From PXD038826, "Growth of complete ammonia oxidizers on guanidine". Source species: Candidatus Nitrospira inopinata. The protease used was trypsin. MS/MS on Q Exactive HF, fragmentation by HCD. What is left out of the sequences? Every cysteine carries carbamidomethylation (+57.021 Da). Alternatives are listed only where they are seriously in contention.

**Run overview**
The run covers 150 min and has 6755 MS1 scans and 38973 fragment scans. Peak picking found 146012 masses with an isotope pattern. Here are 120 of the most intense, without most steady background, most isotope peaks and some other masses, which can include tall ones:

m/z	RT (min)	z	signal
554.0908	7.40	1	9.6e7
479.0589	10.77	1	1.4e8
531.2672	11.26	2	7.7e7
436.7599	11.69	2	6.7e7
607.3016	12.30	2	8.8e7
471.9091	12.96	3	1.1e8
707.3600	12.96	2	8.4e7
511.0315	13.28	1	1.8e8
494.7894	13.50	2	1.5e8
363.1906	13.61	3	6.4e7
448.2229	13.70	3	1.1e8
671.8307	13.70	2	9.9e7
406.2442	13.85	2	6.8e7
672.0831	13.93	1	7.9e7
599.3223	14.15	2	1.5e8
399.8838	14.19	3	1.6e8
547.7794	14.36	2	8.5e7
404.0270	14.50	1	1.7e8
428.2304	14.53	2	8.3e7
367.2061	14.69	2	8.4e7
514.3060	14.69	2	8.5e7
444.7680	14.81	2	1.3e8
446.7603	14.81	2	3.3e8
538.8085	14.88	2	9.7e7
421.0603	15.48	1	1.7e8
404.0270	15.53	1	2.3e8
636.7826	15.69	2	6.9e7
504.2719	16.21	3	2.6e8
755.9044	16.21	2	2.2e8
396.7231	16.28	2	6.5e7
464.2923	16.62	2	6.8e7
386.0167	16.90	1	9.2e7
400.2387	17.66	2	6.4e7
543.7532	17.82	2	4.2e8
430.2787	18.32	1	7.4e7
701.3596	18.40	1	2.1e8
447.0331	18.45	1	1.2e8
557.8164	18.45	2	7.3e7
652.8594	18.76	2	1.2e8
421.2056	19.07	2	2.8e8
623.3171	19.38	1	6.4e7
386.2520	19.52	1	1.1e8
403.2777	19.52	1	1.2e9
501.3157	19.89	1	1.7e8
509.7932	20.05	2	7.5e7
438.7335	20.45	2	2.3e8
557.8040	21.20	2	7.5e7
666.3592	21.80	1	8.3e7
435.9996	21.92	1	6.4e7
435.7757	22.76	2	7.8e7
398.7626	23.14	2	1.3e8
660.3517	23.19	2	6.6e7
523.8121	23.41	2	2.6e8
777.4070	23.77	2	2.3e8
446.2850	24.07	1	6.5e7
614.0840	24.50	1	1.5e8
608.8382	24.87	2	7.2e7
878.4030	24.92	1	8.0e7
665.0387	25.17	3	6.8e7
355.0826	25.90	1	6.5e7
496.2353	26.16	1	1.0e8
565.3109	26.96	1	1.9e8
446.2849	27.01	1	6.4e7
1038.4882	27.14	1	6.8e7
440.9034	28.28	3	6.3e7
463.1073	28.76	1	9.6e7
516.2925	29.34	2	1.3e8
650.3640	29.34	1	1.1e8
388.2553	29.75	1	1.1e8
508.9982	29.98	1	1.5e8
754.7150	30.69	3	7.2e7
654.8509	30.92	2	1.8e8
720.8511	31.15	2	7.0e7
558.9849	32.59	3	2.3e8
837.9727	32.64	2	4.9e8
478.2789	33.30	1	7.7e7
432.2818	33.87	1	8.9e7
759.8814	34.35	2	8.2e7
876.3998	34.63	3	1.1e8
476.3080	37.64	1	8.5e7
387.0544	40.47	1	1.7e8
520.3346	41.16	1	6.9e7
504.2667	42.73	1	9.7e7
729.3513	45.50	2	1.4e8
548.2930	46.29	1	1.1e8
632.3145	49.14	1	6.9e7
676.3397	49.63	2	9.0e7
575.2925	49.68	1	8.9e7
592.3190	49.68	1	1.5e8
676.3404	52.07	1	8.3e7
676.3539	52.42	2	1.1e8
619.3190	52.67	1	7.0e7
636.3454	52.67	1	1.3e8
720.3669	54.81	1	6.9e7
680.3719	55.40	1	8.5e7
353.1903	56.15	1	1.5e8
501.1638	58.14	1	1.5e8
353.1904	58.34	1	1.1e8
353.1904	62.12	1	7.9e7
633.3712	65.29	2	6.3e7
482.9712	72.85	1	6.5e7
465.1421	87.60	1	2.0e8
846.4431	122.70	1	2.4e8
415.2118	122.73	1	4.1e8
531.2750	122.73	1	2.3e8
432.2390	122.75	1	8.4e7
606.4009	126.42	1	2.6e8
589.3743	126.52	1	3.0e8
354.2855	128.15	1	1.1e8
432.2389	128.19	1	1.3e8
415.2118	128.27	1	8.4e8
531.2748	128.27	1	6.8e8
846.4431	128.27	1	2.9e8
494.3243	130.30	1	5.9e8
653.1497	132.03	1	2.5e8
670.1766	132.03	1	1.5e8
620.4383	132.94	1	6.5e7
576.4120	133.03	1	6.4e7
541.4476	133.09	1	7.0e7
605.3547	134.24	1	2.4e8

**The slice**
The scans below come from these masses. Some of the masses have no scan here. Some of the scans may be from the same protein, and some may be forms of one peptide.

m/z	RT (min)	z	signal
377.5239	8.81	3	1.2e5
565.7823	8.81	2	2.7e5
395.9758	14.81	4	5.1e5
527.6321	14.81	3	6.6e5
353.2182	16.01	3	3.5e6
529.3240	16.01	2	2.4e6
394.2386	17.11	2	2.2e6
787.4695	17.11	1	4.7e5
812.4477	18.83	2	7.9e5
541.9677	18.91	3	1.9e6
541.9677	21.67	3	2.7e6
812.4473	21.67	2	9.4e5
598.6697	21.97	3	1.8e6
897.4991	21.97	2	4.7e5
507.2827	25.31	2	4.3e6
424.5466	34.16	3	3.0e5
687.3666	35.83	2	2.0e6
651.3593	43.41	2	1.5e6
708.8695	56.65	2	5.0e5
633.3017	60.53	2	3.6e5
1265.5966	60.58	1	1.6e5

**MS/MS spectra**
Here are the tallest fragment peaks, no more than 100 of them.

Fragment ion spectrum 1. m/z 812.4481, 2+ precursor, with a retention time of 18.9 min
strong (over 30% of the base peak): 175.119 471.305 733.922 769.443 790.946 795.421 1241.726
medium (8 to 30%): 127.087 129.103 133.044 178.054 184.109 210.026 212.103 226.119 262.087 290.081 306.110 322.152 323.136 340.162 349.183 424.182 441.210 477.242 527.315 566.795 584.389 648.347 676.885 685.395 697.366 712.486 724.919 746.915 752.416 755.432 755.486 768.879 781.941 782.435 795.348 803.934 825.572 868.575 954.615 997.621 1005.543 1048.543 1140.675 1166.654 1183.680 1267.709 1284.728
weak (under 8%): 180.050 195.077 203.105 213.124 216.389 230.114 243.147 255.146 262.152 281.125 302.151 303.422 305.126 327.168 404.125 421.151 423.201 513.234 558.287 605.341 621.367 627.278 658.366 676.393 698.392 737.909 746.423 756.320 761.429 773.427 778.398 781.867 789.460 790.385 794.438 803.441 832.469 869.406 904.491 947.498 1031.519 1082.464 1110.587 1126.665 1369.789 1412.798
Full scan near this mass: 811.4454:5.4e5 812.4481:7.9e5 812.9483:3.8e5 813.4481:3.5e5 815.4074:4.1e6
Call: NPQTGEEIK[Carbamyl]IPAKR
Chance of being right: 90%
Runners-up: -
Ions assigned:
471.305  y(4)
175.119  y(1)
1284.728  y(11)
584.389  y(5)
1183.680  y(10)
340.162  b(3)
755.486  y(6)
1267.709  y(11)-NH3
755.432  y(13)++
868.575  y(7)
803.934  precursor-NH3++
323.136  b(3)-NH3
997.621  y(8)
184.109  a(2)
1166.654  y(10)-NH3
746.915  y(13)-NH3++
322.152  b(3)-H2O
212.103  b(2)
424.182  b(4)-NH3
441.210  b(4)
803.441  precursor-H2O++
756.320  b(7)
327.168  internal PQT
746.423  y(13)-H2O++
627.278  b(6)
513.234  internal PQTGE
1412.798  y(12)
869.406  b(8)
423.201  b(4)-H2O
698.392  y(12)-NH3++
195.077  b(2)-NH3
1126.665  y(9)

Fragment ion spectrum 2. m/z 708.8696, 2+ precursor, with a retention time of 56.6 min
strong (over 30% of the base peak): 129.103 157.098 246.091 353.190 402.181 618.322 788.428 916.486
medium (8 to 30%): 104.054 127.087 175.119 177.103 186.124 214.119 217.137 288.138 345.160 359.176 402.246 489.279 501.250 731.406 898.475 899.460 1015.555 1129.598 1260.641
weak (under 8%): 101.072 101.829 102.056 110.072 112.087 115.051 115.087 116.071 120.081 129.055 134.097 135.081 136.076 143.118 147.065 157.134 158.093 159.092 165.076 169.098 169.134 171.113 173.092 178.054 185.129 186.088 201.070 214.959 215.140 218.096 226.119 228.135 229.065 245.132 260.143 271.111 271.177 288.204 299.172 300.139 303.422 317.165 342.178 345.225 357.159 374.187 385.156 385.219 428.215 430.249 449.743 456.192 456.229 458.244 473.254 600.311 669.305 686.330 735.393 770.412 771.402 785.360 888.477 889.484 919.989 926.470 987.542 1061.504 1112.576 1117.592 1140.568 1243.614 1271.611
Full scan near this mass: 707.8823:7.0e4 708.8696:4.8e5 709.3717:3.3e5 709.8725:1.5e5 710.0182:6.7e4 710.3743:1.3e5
Call: [Carbamyl]-LMNVQGIESGGLR
Chance of being right: 85%
Runners-up: -
Ions assigned:
788.428  y(8)
916.486  y(9)
246.091  internal MN
157.098  b(1)
129.103  a(1)
618.322  y(6)
402.181  b(3)
899.460  y(9)-NH3
104.054  imm(M)
1015.555  y(10)
489.279  y(5)
1129.598  y(11)
288.138  b(2)
175.119  y(1)
898.475  y(9)-H2O
186.124  internal NV-CO
731.406  y(7)
345.160  internal MNV
501.250  b(4)
1260.641  y(12)
402.246  y(4)
214.119  internal NV
1112.576  y(11)-NH3
1243.614  y(12)-NH3
186.088  internal QG
228.135  internal VQ
385.156  b(3)-NH3
686.330  b(6)
342.178  internal NVQ
473.254  a(4)
449.743  y(9)-H2O++
374.187  a(3)
299.172  internal QGI
260.143  a(2)
101.072  imm(Q)
218.096  internal MN-CO
771.402  y(8)-NH3
115.051  internal GG
345.225  y(3)
102.056  imm(E)
158.093  y(1)-NH3
600.311  y(6)-H2O
669.305  b(6)-NH3
271.177  y(2)-NH3
143.118  internal GI-CO
288.204  y(2)
385.219  y(4)-NH3
112.087  imm(R-NH3)
770.412  y(8)-H2O
428.215  internal QGIE
171.113  internal GI

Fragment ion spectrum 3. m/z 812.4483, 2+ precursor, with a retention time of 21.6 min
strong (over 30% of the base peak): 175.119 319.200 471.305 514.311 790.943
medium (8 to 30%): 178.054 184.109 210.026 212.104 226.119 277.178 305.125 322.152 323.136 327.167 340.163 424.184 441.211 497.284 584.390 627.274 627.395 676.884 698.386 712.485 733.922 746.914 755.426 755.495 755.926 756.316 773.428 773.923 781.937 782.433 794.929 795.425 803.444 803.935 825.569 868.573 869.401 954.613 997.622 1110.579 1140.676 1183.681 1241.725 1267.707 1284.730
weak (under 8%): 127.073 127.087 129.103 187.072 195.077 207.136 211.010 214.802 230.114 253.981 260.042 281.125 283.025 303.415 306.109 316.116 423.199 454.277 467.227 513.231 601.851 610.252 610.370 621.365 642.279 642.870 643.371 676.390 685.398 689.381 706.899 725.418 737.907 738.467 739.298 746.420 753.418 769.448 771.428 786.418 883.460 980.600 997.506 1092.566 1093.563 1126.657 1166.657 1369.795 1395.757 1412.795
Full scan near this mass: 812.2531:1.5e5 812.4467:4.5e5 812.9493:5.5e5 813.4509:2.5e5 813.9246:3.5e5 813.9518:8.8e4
The same precursor as scan 1, but 3 min later. A modification may sit on another residue here, which would move the fragments between the two sites. The peaks in common include that scan's y(6), y(7), y(8), y(9), y(10), y(11), y(12) and y(13)++.
Call: NPQTGEEIKIPAK[Carbamyl]R
Chance of being right: 90%
Runners-up: -
Ions assigned:
514.311  y(4)
175.119  y(1)
803.935  precursor-NH3++
755.926  y(13)++ M+1
340.163  b(3)
755.426  y(13)++
627.395  y(5)
1183.681  y(10)
755.495  y(6)
1284.730  y(11)
497.284  y(4)-NH3
323.136  b(3)-NH3
1110.579  b(10)
322.152  b(3)-H2O
868.573  y(7)
212.104  b(2)
226.119  internal PQ
698.386  y(12)-NH3++
746.914  y(13)-NH3++
441.211  b(4)
184.109  a(2)
1267.707  y(11)-NH3
756.316  b(7)
803.444  precursor-H2O++
997.622  y(8)
327.167  internal PQT
869.401  b(8)
424.184  b(4)-NH3
627.274  b(6)
1166.657  y(10)-NH3
1093.563  b(10)-NH3
643.371  y(11)++ M+1
642.870  y(11)++
706.899  y(12)++
1092.566  b(10)-H2O
610.370  y(5)-NH3
195.077  b(2)-NH3
1395.757  y(12)-NH3
230.114  internal QT
423.199  b(4)-H2O
997.506  b(9)
1126.657  y(9)
513.231  internal PQTGE
746.420  y(13)-H2O++
187.072  internal GE
738.467  y(6)-NH3
980.600  y(8)-NH3
316.116  internal GEE
739.298  b(7)-NH3
610.252  b(6)-NH3
642.279  internal PQTGEE
1412.795  y(12)

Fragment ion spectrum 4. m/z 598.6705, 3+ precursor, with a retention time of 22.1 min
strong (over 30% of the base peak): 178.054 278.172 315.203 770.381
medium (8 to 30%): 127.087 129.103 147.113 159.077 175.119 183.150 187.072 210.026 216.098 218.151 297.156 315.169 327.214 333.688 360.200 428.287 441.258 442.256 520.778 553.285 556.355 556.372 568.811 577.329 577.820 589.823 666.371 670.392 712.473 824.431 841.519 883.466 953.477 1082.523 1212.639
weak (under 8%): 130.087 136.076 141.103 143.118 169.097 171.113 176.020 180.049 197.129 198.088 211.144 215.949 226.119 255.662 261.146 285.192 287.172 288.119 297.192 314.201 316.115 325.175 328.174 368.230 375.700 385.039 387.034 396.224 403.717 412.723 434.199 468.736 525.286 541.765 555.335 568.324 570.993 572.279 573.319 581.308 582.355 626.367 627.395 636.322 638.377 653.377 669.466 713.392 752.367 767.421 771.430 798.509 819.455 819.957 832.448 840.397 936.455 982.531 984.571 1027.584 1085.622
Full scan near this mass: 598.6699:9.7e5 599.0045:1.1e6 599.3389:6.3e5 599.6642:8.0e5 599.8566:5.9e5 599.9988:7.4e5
Call: IGRNPQTGEEIK[Carbamyl]IPAK
Chance of being right: 90%
Runners-up: -
Ions assigned:
315.203  y(3)
441.258  b(4)
666.371  b(6)
129.103  y(1)-H2O
428.287  y(4)
147.113  y(1)
1082.523  b(10)
712.473  y(6)
218.151  y(2)
841.519  y(7)
824.431  b(8)
333.688  b(6)++
953.477  b(9)
327.214  b(3)
316.115  internal GEE
767.421  b(7)
130.087  y(1)-NH3
297.192  y(3)-H2O
638.377  a(6)
541.765  b(10)++
143.118  a(2)
375.700  b(7)-NH3++
171.113  b(2)
468.736  b(9)-NH3++
288.119  internal TGE
261.146  b(5)-NH3++
403.717  b(8)-H2O++
325.175  b(6)-NH3++
1027.584  y(9)
936.455  b(9)-NH3
412.723  b(8)++
328.174  internal GRN
832.448  y(15)-NH3++

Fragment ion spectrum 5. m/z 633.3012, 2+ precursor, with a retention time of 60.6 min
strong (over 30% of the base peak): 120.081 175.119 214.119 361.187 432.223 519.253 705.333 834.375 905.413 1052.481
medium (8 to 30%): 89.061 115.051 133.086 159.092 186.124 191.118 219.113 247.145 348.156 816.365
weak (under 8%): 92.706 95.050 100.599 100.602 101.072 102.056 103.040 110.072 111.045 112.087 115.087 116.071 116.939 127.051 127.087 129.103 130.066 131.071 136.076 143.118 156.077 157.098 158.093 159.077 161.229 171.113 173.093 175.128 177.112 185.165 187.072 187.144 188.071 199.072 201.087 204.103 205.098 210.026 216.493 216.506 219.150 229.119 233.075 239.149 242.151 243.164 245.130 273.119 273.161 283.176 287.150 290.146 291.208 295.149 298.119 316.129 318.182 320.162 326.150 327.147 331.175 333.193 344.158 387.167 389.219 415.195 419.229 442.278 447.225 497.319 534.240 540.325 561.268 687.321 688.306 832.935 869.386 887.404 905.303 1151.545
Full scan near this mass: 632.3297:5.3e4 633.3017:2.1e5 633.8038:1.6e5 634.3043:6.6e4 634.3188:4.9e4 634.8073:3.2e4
Call: [Carbamyl]-AVFAEWSAADR
Chance of being right: 90%
Runners-up: -
Ions assigned:
214.119  b(2)
905.413  b(8)
705.333  y(6)
834.375  b(7)
361.187  b(3)
519.253  y(5)
120.081  imm(F)
175.119  y(1)
1052.481  y(9)
432.223  b(4)
186.124  a(2)
115.051  b(1)
219.113  internal FA
348.156  internal FAE
191.118  internal FA-CO
159.092  imm(W)
816.365  b(7)-H2O
247.145  internal VF
219.150  internal VF-CO
318.182  internal VFA
333.193  a(3)
290.146  y(2)
201.087  internal AE
344.158  y(3)-NH3
1151.545  y(10)
273.119  y(2)-NH3
158.093  y(1)-NH3
687.321  y(6)-H2O
561.268  b(5)
887.404  b(8)-H2O
415.195  y(4)-NH3
447.225  internal VFAE
112.087  imm(R-NH3)
102.056  imm(E)
298.119  internal EW-H2O
173.093  internal AE-CO
159.077  internal SA
688.306  y(6)-NH3
316.129  internal EW
187.072  internal AD
387.167  internal AEW
534.240  internal FAEW

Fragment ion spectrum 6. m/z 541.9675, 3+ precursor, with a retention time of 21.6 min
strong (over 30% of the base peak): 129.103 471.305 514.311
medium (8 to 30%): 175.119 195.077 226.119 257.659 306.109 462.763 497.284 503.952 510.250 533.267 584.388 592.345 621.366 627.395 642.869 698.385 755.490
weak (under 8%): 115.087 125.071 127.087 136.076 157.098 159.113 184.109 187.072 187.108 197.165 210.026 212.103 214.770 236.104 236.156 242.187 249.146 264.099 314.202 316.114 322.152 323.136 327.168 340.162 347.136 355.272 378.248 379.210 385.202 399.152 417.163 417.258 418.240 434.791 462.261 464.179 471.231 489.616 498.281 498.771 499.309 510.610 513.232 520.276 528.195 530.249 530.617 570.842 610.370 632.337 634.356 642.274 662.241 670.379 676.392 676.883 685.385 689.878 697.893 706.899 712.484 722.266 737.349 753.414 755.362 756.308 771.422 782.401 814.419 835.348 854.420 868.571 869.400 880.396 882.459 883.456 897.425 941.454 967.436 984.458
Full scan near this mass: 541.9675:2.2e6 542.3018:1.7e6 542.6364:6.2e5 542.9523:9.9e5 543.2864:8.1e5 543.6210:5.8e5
The same neutral mass as scan 1, in a different charge state, but 3 min later. A modification may sit on another residue here, which would move the fragments between the two sites. Recurring here: scan 1's b(2), b(3), b(8), y(1), y(6) and y(7).
Call: NPQTGEEIKIPAK[Carbamyl]R
Chance of being right: 85%
Runners-up: -
Ions assigned:
514.311  y(4)
627.395  y(5)
257.659  y(4)++
642.869  y(11)++
175.119  y(1)
698.385  y(12)-NH3++
497.284  y(4)-NH3
755.490  y(6)
592.345  y(10)++
226.119  internal PQ
503.952  y(13)+++
195.077  b(2)-NH3
242.187  internal IK
642.274  internal PQTGEE
417.163  internal TGEE
184.109  a(2)
706.899  y(12)++
340.162  b(3)
187.072  internal GE
316.114  internal GEE
434.791  y(7)++
417.258  y(3)
323.136  b(3)-NH3
327.168  internal PQT
314.202  y(5)++
249.146  y(4)-NH3++
212.103  b(2)
378.248  y(6)++
868.571  y(7)
869.400  b(8)
697.893  y(12)-H2O++
634.356  y(11)-NH3++
322.152  b(3)-H2O
610.370  y(5)-NH3
513.232  internal PQTGE
499.309  y(8)++
355.272  internal IKI

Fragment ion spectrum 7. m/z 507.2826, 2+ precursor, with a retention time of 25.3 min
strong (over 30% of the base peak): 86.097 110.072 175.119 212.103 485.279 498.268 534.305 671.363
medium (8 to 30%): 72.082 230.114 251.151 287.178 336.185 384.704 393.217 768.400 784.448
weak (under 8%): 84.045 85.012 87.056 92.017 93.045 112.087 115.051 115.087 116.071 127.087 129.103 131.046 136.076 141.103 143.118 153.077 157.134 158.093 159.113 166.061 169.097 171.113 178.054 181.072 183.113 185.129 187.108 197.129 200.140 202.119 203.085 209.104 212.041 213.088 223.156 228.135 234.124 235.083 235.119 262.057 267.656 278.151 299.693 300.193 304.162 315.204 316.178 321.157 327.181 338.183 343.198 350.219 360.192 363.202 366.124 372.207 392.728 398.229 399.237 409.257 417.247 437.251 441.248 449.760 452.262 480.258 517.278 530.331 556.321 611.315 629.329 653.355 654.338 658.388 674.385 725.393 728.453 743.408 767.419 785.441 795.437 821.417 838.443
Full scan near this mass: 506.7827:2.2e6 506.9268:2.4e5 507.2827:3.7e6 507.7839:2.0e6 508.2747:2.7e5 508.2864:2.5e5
Call: [Carbamyl]-SVLHPVYR
Chance of being right: 90%
Runners-up: -
Ions assigned:
534.305  y(4)
110.072  imm(H)
86.097  imm(L/I)
175.119  y(1)
671.363  y(5)
212.103  b(2)-H2O
72.082  imm(V)
336.185  y(5)++
230.114  b(2)
784.448  y(6)
251.151  internal LH
112.087  imm(R-NH3)
437.251  y(3)
517.278  y(4)-NH3
343.198  b(3)
223.156  internal LH-CO
158.093  y(1)-NH3
321.157  y(2)-NH3
480.258  b(4)
131.046  b(1)
392.728  y(6)++
338.183  y(2)
197.129  internal PV
267.656  y(4)++
235.119  internal HP
315.204  a(3)
452.262  a(4)
350.219  internal VLH
767.419  y(6)-NH3
136.076  imm(Y)
202.119  a(2)
654.338  y(5)-NH3
360.192  internal PVY

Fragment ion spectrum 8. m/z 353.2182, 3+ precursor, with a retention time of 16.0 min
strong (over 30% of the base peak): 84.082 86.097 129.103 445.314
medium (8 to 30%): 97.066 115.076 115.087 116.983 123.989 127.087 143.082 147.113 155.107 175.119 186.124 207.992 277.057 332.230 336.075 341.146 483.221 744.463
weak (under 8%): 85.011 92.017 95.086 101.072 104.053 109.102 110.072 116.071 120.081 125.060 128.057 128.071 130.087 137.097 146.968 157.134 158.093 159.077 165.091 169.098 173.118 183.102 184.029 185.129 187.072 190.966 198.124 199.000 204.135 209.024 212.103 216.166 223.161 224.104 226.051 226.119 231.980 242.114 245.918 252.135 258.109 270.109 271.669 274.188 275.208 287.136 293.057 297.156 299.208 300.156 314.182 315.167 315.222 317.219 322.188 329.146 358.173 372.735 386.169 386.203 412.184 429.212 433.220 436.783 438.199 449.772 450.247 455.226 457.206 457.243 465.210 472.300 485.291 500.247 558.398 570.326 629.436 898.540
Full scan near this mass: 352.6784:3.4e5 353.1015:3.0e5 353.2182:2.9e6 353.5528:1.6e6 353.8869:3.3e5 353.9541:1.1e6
Call: [Carbamyl]-AAKDAILGKK
Chance of being right: 85%
Runners-up: -
Ions assigned:
86.097  imm(L/I)
129.103  y(1)-H2O
445.314  y(4)
84.082  imm(K-NH3)
332.230  y(3)
147.113  y(1)
744.463  y(7)
483.221  b(5)-NH3
223.161  y(4)++
412.184  b(4)-NH3
629.436  y(6)
275.208  y(2)
130.087  y(1)-NH3
429.212  b(4)
558.398  y(5)
299.208  internal LGK
500.247  b(5)
300.156  internal DAI
372.735  y(7)++
314.182  b(3)
315.167  internal AKD
386.203  internal AKDA
436.783  y(8)++
297.156  b(3)-NH3
242.114  b(5)-NH3++
472.300  y(9)++
158.093  a(2)
315.222  y(6)++

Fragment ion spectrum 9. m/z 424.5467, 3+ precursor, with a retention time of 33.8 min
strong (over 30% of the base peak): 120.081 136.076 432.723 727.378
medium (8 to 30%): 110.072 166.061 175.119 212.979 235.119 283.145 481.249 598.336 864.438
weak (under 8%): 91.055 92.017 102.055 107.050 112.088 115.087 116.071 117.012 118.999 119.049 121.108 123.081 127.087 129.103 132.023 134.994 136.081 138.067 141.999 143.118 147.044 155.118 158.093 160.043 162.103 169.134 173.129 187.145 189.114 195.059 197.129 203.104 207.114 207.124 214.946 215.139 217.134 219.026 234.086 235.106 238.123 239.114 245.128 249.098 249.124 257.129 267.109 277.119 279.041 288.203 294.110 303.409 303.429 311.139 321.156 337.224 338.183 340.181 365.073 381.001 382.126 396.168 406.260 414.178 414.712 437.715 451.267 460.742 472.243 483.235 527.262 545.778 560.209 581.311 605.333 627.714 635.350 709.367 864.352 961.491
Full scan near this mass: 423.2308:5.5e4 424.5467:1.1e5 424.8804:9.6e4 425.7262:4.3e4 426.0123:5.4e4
Call: YFPHEFLYR
Chance of being right: 99%
Runners-up: -
Ions assigned:
136.076  imm(Y)
432.723  y(6)++
120.081  imm(F)
727.378  y(5)
283.145  a(2)
235.119  internal PH
110.072  imm(H)
598.336  y(4)
481.249  y(7)++
175.119  y(1)
864.438  y(6)
207.124  internal PH-CO
451.267  y(3)
338.183  y(2)
267.109  internal HE
321.156  y(2)-NH3
158.093  y(1)-NH3
709.367  y(5)-H2O
102.055  imm(E)
239.114  internal HE-CO
472.243  y(7)-H2O++
217.134  internal FP-CO
249.098  internal HE-H2O
311.139  b(2)
277.119  internal EF
112.088  imm(R-NH3)
249.124  internal EF-CO
961.491  y(7)
396.168  internal HEF-H2O
527.262  internal HEFL
245.128  internal FP
581.311  y(4)-NH3
545.778  y(8)-H2O++
414.178  internal HEF

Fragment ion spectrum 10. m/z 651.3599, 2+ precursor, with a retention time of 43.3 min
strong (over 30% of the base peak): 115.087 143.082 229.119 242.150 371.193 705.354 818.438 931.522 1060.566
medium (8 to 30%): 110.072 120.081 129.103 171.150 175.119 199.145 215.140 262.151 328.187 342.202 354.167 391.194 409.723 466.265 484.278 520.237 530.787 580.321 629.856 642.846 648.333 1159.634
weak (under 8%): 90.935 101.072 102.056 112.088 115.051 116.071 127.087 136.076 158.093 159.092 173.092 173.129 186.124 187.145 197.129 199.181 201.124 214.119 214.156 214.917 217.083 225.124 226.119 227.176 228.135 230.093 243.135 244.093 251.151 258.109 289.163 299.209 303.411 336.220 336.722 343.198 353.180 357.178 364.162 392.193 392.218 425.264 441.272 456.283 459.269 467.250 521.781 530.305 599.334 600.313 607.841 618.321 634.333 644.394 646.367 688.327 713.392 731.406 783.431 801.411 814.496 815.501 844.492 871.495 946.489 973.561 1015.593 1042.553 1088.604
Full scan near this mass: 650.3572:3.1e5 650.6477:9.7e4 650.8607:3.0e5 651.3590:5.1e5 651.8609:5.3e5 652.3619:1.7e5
Call: [Carbamyl]-VVEILGKEERS
Chance of being right: 85%
Runners-up: -
Ions assigned:
705.354  y(6)
371.193  b(3)
818.438  y(7)
242.150  b(2)
143.082  b(1)
1060.566  y(9)
229.119  internal VE
931.522  y(8)
115.087  a(1)
391.194  y(3)
642.846  precursor-NH3++
580.321  y(10)++
484.278  b(4)
466.265  y(8)++
530.787  y(9)++
520.237  y(4)
648.333  y(5)
409.723  y(7)++
342.202  internal VEI
215.140  internal EI-CO
1159.634  y(10)
262.151  y(2)
521.781  y(9)-H2O++
201.124  internal VE-CO
353.180  y(6)++
343.198  a(3)
243.135  internal EI
199.181  internal IL-CO
688.327  y(6)-NH3
186.124  internal GK
102.056  imm(E)
1042.553  y(9)-H2O
214.156  a(2)
801.411  y(7)-NH3
225.124  internal EI-H2O
456.283  a(4)
299.209  internal LGK
227.176  internal IL
112.088  imm(R-NH3)

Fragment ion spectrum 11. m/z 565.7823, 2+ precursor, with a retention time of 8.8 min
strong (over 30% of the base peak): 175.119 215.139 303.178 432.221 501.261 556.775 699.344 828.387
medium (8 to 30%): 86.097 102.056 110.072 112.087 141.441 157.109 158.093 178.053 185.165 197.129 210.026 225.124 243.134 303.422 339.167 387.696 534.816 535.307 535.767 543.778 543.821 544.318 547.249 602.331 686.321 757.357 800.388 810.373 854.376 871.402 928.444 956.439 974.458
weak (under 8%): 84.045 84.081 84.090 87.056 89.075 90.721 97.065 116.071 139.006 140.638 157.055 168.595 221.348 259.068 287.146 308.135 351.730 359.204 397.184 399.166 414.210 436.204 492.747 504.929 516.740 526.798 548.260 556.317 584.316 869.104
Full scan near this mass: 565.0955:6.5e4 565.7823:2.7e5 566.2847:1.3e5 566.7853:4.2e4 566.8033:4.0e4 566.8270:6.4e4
Call: ELNARDEQR
Chance of being right: 95%
Runners-up: -
Ions assigned:
303.178  y(2)
175.119  y(1)
556.775  precursor-H2O++
828.387  b(7)
215.139  a(2)
501.261  y(8)++
699.344  b(6)
432.221  y(3)
871.402  y(7)-NH3
547.249  y(4)
800.388  a(7)
757.357  y(6)-NH3
112.087  imm(R-NH3)
86.097  imm(L/I)
686.321  y(5)-NH3
339.167  b(3)-H2O
956.439  b(8)
102.056  a(1)
810.373  b(7)-H2O
157.109  y(1)-H2O
243.134  b(2)
387.696  y(6)++
158.093  y(1)-NH3
225.124  b(2)-H2O
928.444  a(8)
436.204  y(7)-NH3++
584.316  b(5)
414.210  y(3)-H2O
492.747  y(8)-NH3++
87.056  imm(N)
84.045  imm(E-H2O)

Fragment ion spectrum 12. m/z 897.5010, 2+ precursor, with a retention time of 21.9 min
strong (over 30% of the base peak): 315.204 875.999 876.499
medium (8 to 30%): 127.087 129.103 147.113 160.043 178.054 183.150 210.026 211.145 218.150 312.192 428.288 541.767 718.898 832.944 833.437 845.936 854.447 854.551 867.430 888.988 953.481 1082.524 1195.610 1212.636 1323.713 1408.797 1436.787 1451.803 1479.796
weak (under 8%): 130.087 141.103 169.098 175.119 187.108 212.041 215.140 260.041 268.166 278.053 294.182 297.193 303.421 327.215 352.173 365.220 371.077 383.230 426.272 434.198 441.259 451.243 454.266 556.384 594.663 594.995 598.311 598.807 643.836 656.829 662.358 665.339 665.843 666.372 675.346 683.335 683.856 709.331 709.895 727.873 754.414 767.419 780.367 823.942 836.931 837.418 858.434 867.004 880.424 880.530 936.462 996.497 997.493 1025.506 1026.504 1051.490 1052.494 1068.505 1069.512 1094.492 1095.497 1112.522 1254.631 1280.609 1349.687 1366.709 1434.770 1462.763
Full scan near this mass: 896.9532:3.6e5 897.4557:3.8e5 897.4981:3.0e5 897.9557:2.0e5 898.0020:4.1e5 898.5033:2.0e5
Call: not identified

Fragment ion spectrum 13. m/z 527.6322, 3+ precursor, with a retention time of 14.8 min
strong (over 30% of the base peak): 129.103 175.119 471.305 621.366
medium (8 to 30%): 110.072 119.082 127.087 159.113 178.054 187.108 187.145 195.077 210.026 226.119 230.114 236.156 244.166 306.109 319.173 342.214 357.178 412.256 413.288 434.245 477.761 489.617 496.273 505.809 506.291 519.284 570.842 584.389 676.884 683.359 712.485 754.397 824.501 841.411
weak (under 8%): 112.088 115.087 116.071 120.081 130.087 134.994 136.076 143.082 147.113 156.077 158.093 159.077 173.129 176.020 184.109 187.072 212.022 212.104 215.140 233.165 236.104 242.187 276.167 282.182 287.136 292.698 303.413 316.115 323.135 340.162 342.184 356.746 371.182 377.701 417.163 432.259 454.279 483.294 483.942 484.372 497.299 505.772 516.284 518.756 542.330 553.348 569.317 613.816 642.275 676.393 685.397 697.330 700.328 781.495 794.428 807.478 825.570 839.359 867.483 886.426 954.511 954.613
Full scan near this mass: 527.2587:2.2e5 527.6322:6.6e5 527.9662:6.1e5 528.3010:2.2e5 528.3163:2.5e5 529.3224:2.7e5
Against scan 6, this peptide measures about 43.01 Da lighter. The peaks in common include scan 6's b(2), b(3) and y(1). Shifted by that mass, divided by the ion's charge: scan 6's y(4) to 471.305, y(4)++ to 236.156, y(5) to 584.389, y(5)++ to 292.698, y(6) to 712.485.
Call: NPQTGEEIKIPAKR
Chance of being right: 99%
Runners-up: -
Ions assigned:
471.305  y(4)
175.119  y(1)
621.366  y(11)++
584.389  y(5)
489.617  y(13)+++
570.842  y(10)++
712.485  y(6)
676.884  y(12)-NH3++
236.156  y(4)++
195.077  b(2)-NH3
413.288  y(7)++
676.393  y(12)-H2O++
685.397  y(12)++
642.275  internal PQTGEE
212.104  b(2)
292.698  y(5)++
282.182  internal IPA
184.109  a(2)
323.135  b(3)-NH3
316.115  internal GEE
287.136  internal QTG
340.162  b(3)
417.163  internal TGEE
158.093  y(1)-NH3
356.746  y(6)++
954.613  y(8)
542.330  y(9)++
112.088  imm(R-NH3)
825.570  y(7)
454.279  y(4)-NH3

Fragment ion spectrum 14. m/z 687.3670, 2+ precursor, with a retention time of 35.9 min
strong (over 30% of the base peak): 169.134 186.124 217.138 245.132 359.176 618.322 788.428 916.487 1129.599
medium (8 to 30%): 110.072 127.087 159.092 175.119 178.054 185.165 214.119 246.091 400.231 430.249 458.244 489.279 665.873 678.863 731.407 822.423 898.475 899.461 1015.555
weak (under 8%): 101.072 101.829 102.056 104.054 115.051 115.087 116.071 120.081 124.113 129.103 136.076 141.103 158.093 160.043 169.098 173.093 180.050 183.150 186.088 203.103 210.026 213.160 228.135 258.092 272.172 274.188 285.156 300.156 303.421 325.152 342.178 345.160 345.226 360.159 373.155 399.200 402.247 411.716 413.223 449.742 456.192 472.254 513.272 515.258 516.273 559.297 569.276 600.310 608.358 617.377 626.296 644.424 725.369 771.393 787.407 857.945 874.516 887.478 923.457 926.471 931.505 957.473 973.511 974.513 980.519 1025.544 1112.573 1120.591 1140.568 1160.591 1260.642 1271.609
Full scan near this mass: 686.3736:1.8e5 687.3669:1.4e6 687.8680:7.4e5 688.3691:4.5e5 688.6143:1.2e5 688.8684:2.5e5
Relative to scan 2, this peptide measures about 43.01 Da lighter. Recurring here: scan 2's y(5), y(6), y(7), y(8), y(9), y(10), y(11) and y(12). Moved by the same mass: scan 2's b(2) to 245.132, b(3) to 359.176, b(4) to 458.244.
Call: LMNVQGIESGGLR
Chance of being right: 99%
Runners-up: -
Ions assigned:
788.428  y(8)
916.487  y(9)
359.176  b(3)
217.138  a(2)
1129.599  y(11)
245.132  b(2)
186.124  internal NV-CO
618.322  y(6)
1015.555  y(10)
899.461  y(9)-NH3
489.279  y(5)
175.119  y(1)
246.091  internal MN
214.119  internal NV
430.249  a(4)
731.407  y(7)
898.475  y(9)-H2O
458.244  b(4)
345.160  internal MNV
402.247  y(4)
104.054  imm(M)
449.742  y(9)-H2O++
1112.573  y(11)-NH3
228.135  internal VQ
101.072  imm(Q)
342.178  internal NVQ
186.088  internal QG
569.276  b(5)-NH3
1260.642  y(12)
600.310  y(6)-H2O
158.093  y(1)-NH3
285.156  internal VQG
345.226  y(3)
472.254  y(5)-NH3
115.051  internal GG
626.296  b(6)-NH3
399.200  internal NVQG
300.156  internal GIE
102.056  imm(E)

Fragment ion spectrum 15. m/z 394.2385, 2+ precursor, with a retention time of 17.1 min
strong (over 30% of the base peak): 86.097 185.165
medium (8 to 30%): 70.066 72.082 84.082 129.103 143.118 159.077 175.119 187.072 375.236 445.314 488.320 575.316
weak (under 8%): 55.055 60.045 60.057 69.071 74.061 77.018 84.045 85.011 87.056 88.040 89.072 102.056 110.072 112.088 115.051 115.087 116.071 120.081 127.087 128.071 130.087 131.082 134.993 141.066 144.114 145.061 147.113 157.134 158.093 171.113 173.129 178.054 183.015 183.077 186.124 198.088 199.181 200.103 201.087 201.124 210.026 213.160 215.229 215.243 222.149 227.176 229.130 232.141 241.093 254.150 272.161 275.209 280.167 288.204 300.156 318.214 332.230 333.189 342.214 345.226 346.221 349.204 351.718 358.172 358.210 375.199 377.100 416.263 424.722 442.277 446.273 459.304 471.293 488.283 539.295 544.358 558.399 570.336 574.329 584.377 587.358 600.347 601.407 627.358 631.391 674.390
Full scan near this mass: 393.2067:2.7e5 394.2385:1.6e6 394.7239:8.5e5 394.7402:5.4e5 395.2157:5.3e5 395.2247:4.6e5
Call: DAILGK[Carbamyl]K
Chance of being right: 90%
Runners-up: -
Ions assigned:
86.097  imm(L/I)
159.077  a(2)
488.320  y(4)
187.072  b(2)
375.236  y(3)
84.082  imm(K-NH3)
129.103  y(1)-H2O
471.293  y(4)-NH3
300.156  b(3)
358.210  y(3)-NH3
147.113  y(1)
272.161  a(3)
601.407  y(5)
342.214  internal LGK[Carbamyl]
88.040  a(1)
584.377  y(5)-NH3
130.087  y(1)-NH3
318.214  y(2)

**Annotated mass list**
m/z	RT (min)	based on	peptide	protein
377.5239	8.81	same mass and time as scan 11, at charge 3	ELNARDEQR	Deoxyhypusine synthase family protein (A0A0S4KSK9)
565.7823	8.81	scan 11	ELNARDEQR	Deoxyhypusine synthase family protein (A0A0S4KSK9)
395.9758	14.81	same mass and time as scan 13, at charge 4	NPQTGEEIKIPAKR	hup
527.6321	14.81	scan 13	NPQTGEEIKIPAKR	hup
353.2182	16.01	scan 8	[Carbamyl]-AAKDAILGKK	hup
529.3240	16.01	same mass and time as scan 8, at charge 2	[Carbamyl]-AAKDAILGKK	hup
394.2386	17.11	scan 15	DAILGK[Carbamyl]K	hup
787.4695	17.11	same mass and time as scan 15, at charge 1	DAILGK[Carbamyl]K	hup
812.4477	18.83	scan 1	NPQTGEEIK[Carbamyl]IPAKR	hup
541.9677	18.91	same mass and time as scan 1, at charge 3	NPQTGEEIK[Carbamyl]IPAKR	hup
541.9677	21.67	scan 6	NPQTGEEIKIPAK[Carbamyl]R	hup
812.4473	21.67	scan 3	NPQTGEEIKIPAK[Carbamyl]R	hup
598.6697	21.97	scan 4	IGRNPQTGEEIK[Carbamyl]IPAK	hup
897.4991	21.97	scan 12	no label	-
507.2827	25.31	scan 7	[Carbamyl]-SVLHPVYR	rpsQ
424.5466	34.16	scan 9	YFPHEFLYR	Deoxyhypusine synthase family protein (A0A0S4KSK9)
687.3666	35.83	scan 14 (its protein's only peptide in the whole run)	LMNVQGIESGGLR	iscA (rests on one peptide)
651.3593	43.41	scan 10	[Carbamyl]-VVEILGKEERS	rpsQ
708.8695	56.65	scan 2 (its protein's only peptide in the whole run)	[Carbamyl]-LMNVQGIESGGLR	iscA (rests on one peptide)
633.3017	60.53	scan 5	[Carbamyl]-AVFAEWSAADR	Deoxyhypusine synthase family protein (A0A0S4KSK9)
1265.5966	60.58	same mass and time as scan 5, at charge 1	[Carbamyl]-AVFAEWSAADR	Deoxyhypusine synthase family protein (A0A0S4KSK9)

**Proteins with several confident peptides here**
- Scans 1, 3, 4, 6, 8, 13 and 15: 4 peptides of Viral histone-like protein (hup, A0A0S4KRD7, Candidatus Nitrospira). These scans cover residues 61-77 and 86-95 of its 95 residues.
- Scans 5, 9 and 11: 3 peptides of Deoxyhypusine synthase family protein (NITINOP_0356, A0A0S4KSK9, Candidatus Nitrospira). These scans cover residues 111-119, 145-155 and 160-168 of its 340 residues.
- Scans 7 and 10: 2 peptides of Small ribosomal subunit protein uS17 (rpsQ, A0A0S4KU68, Candidatus Nitrospira). These scans cover residues 31-38 and 78-88 of its 88 residues.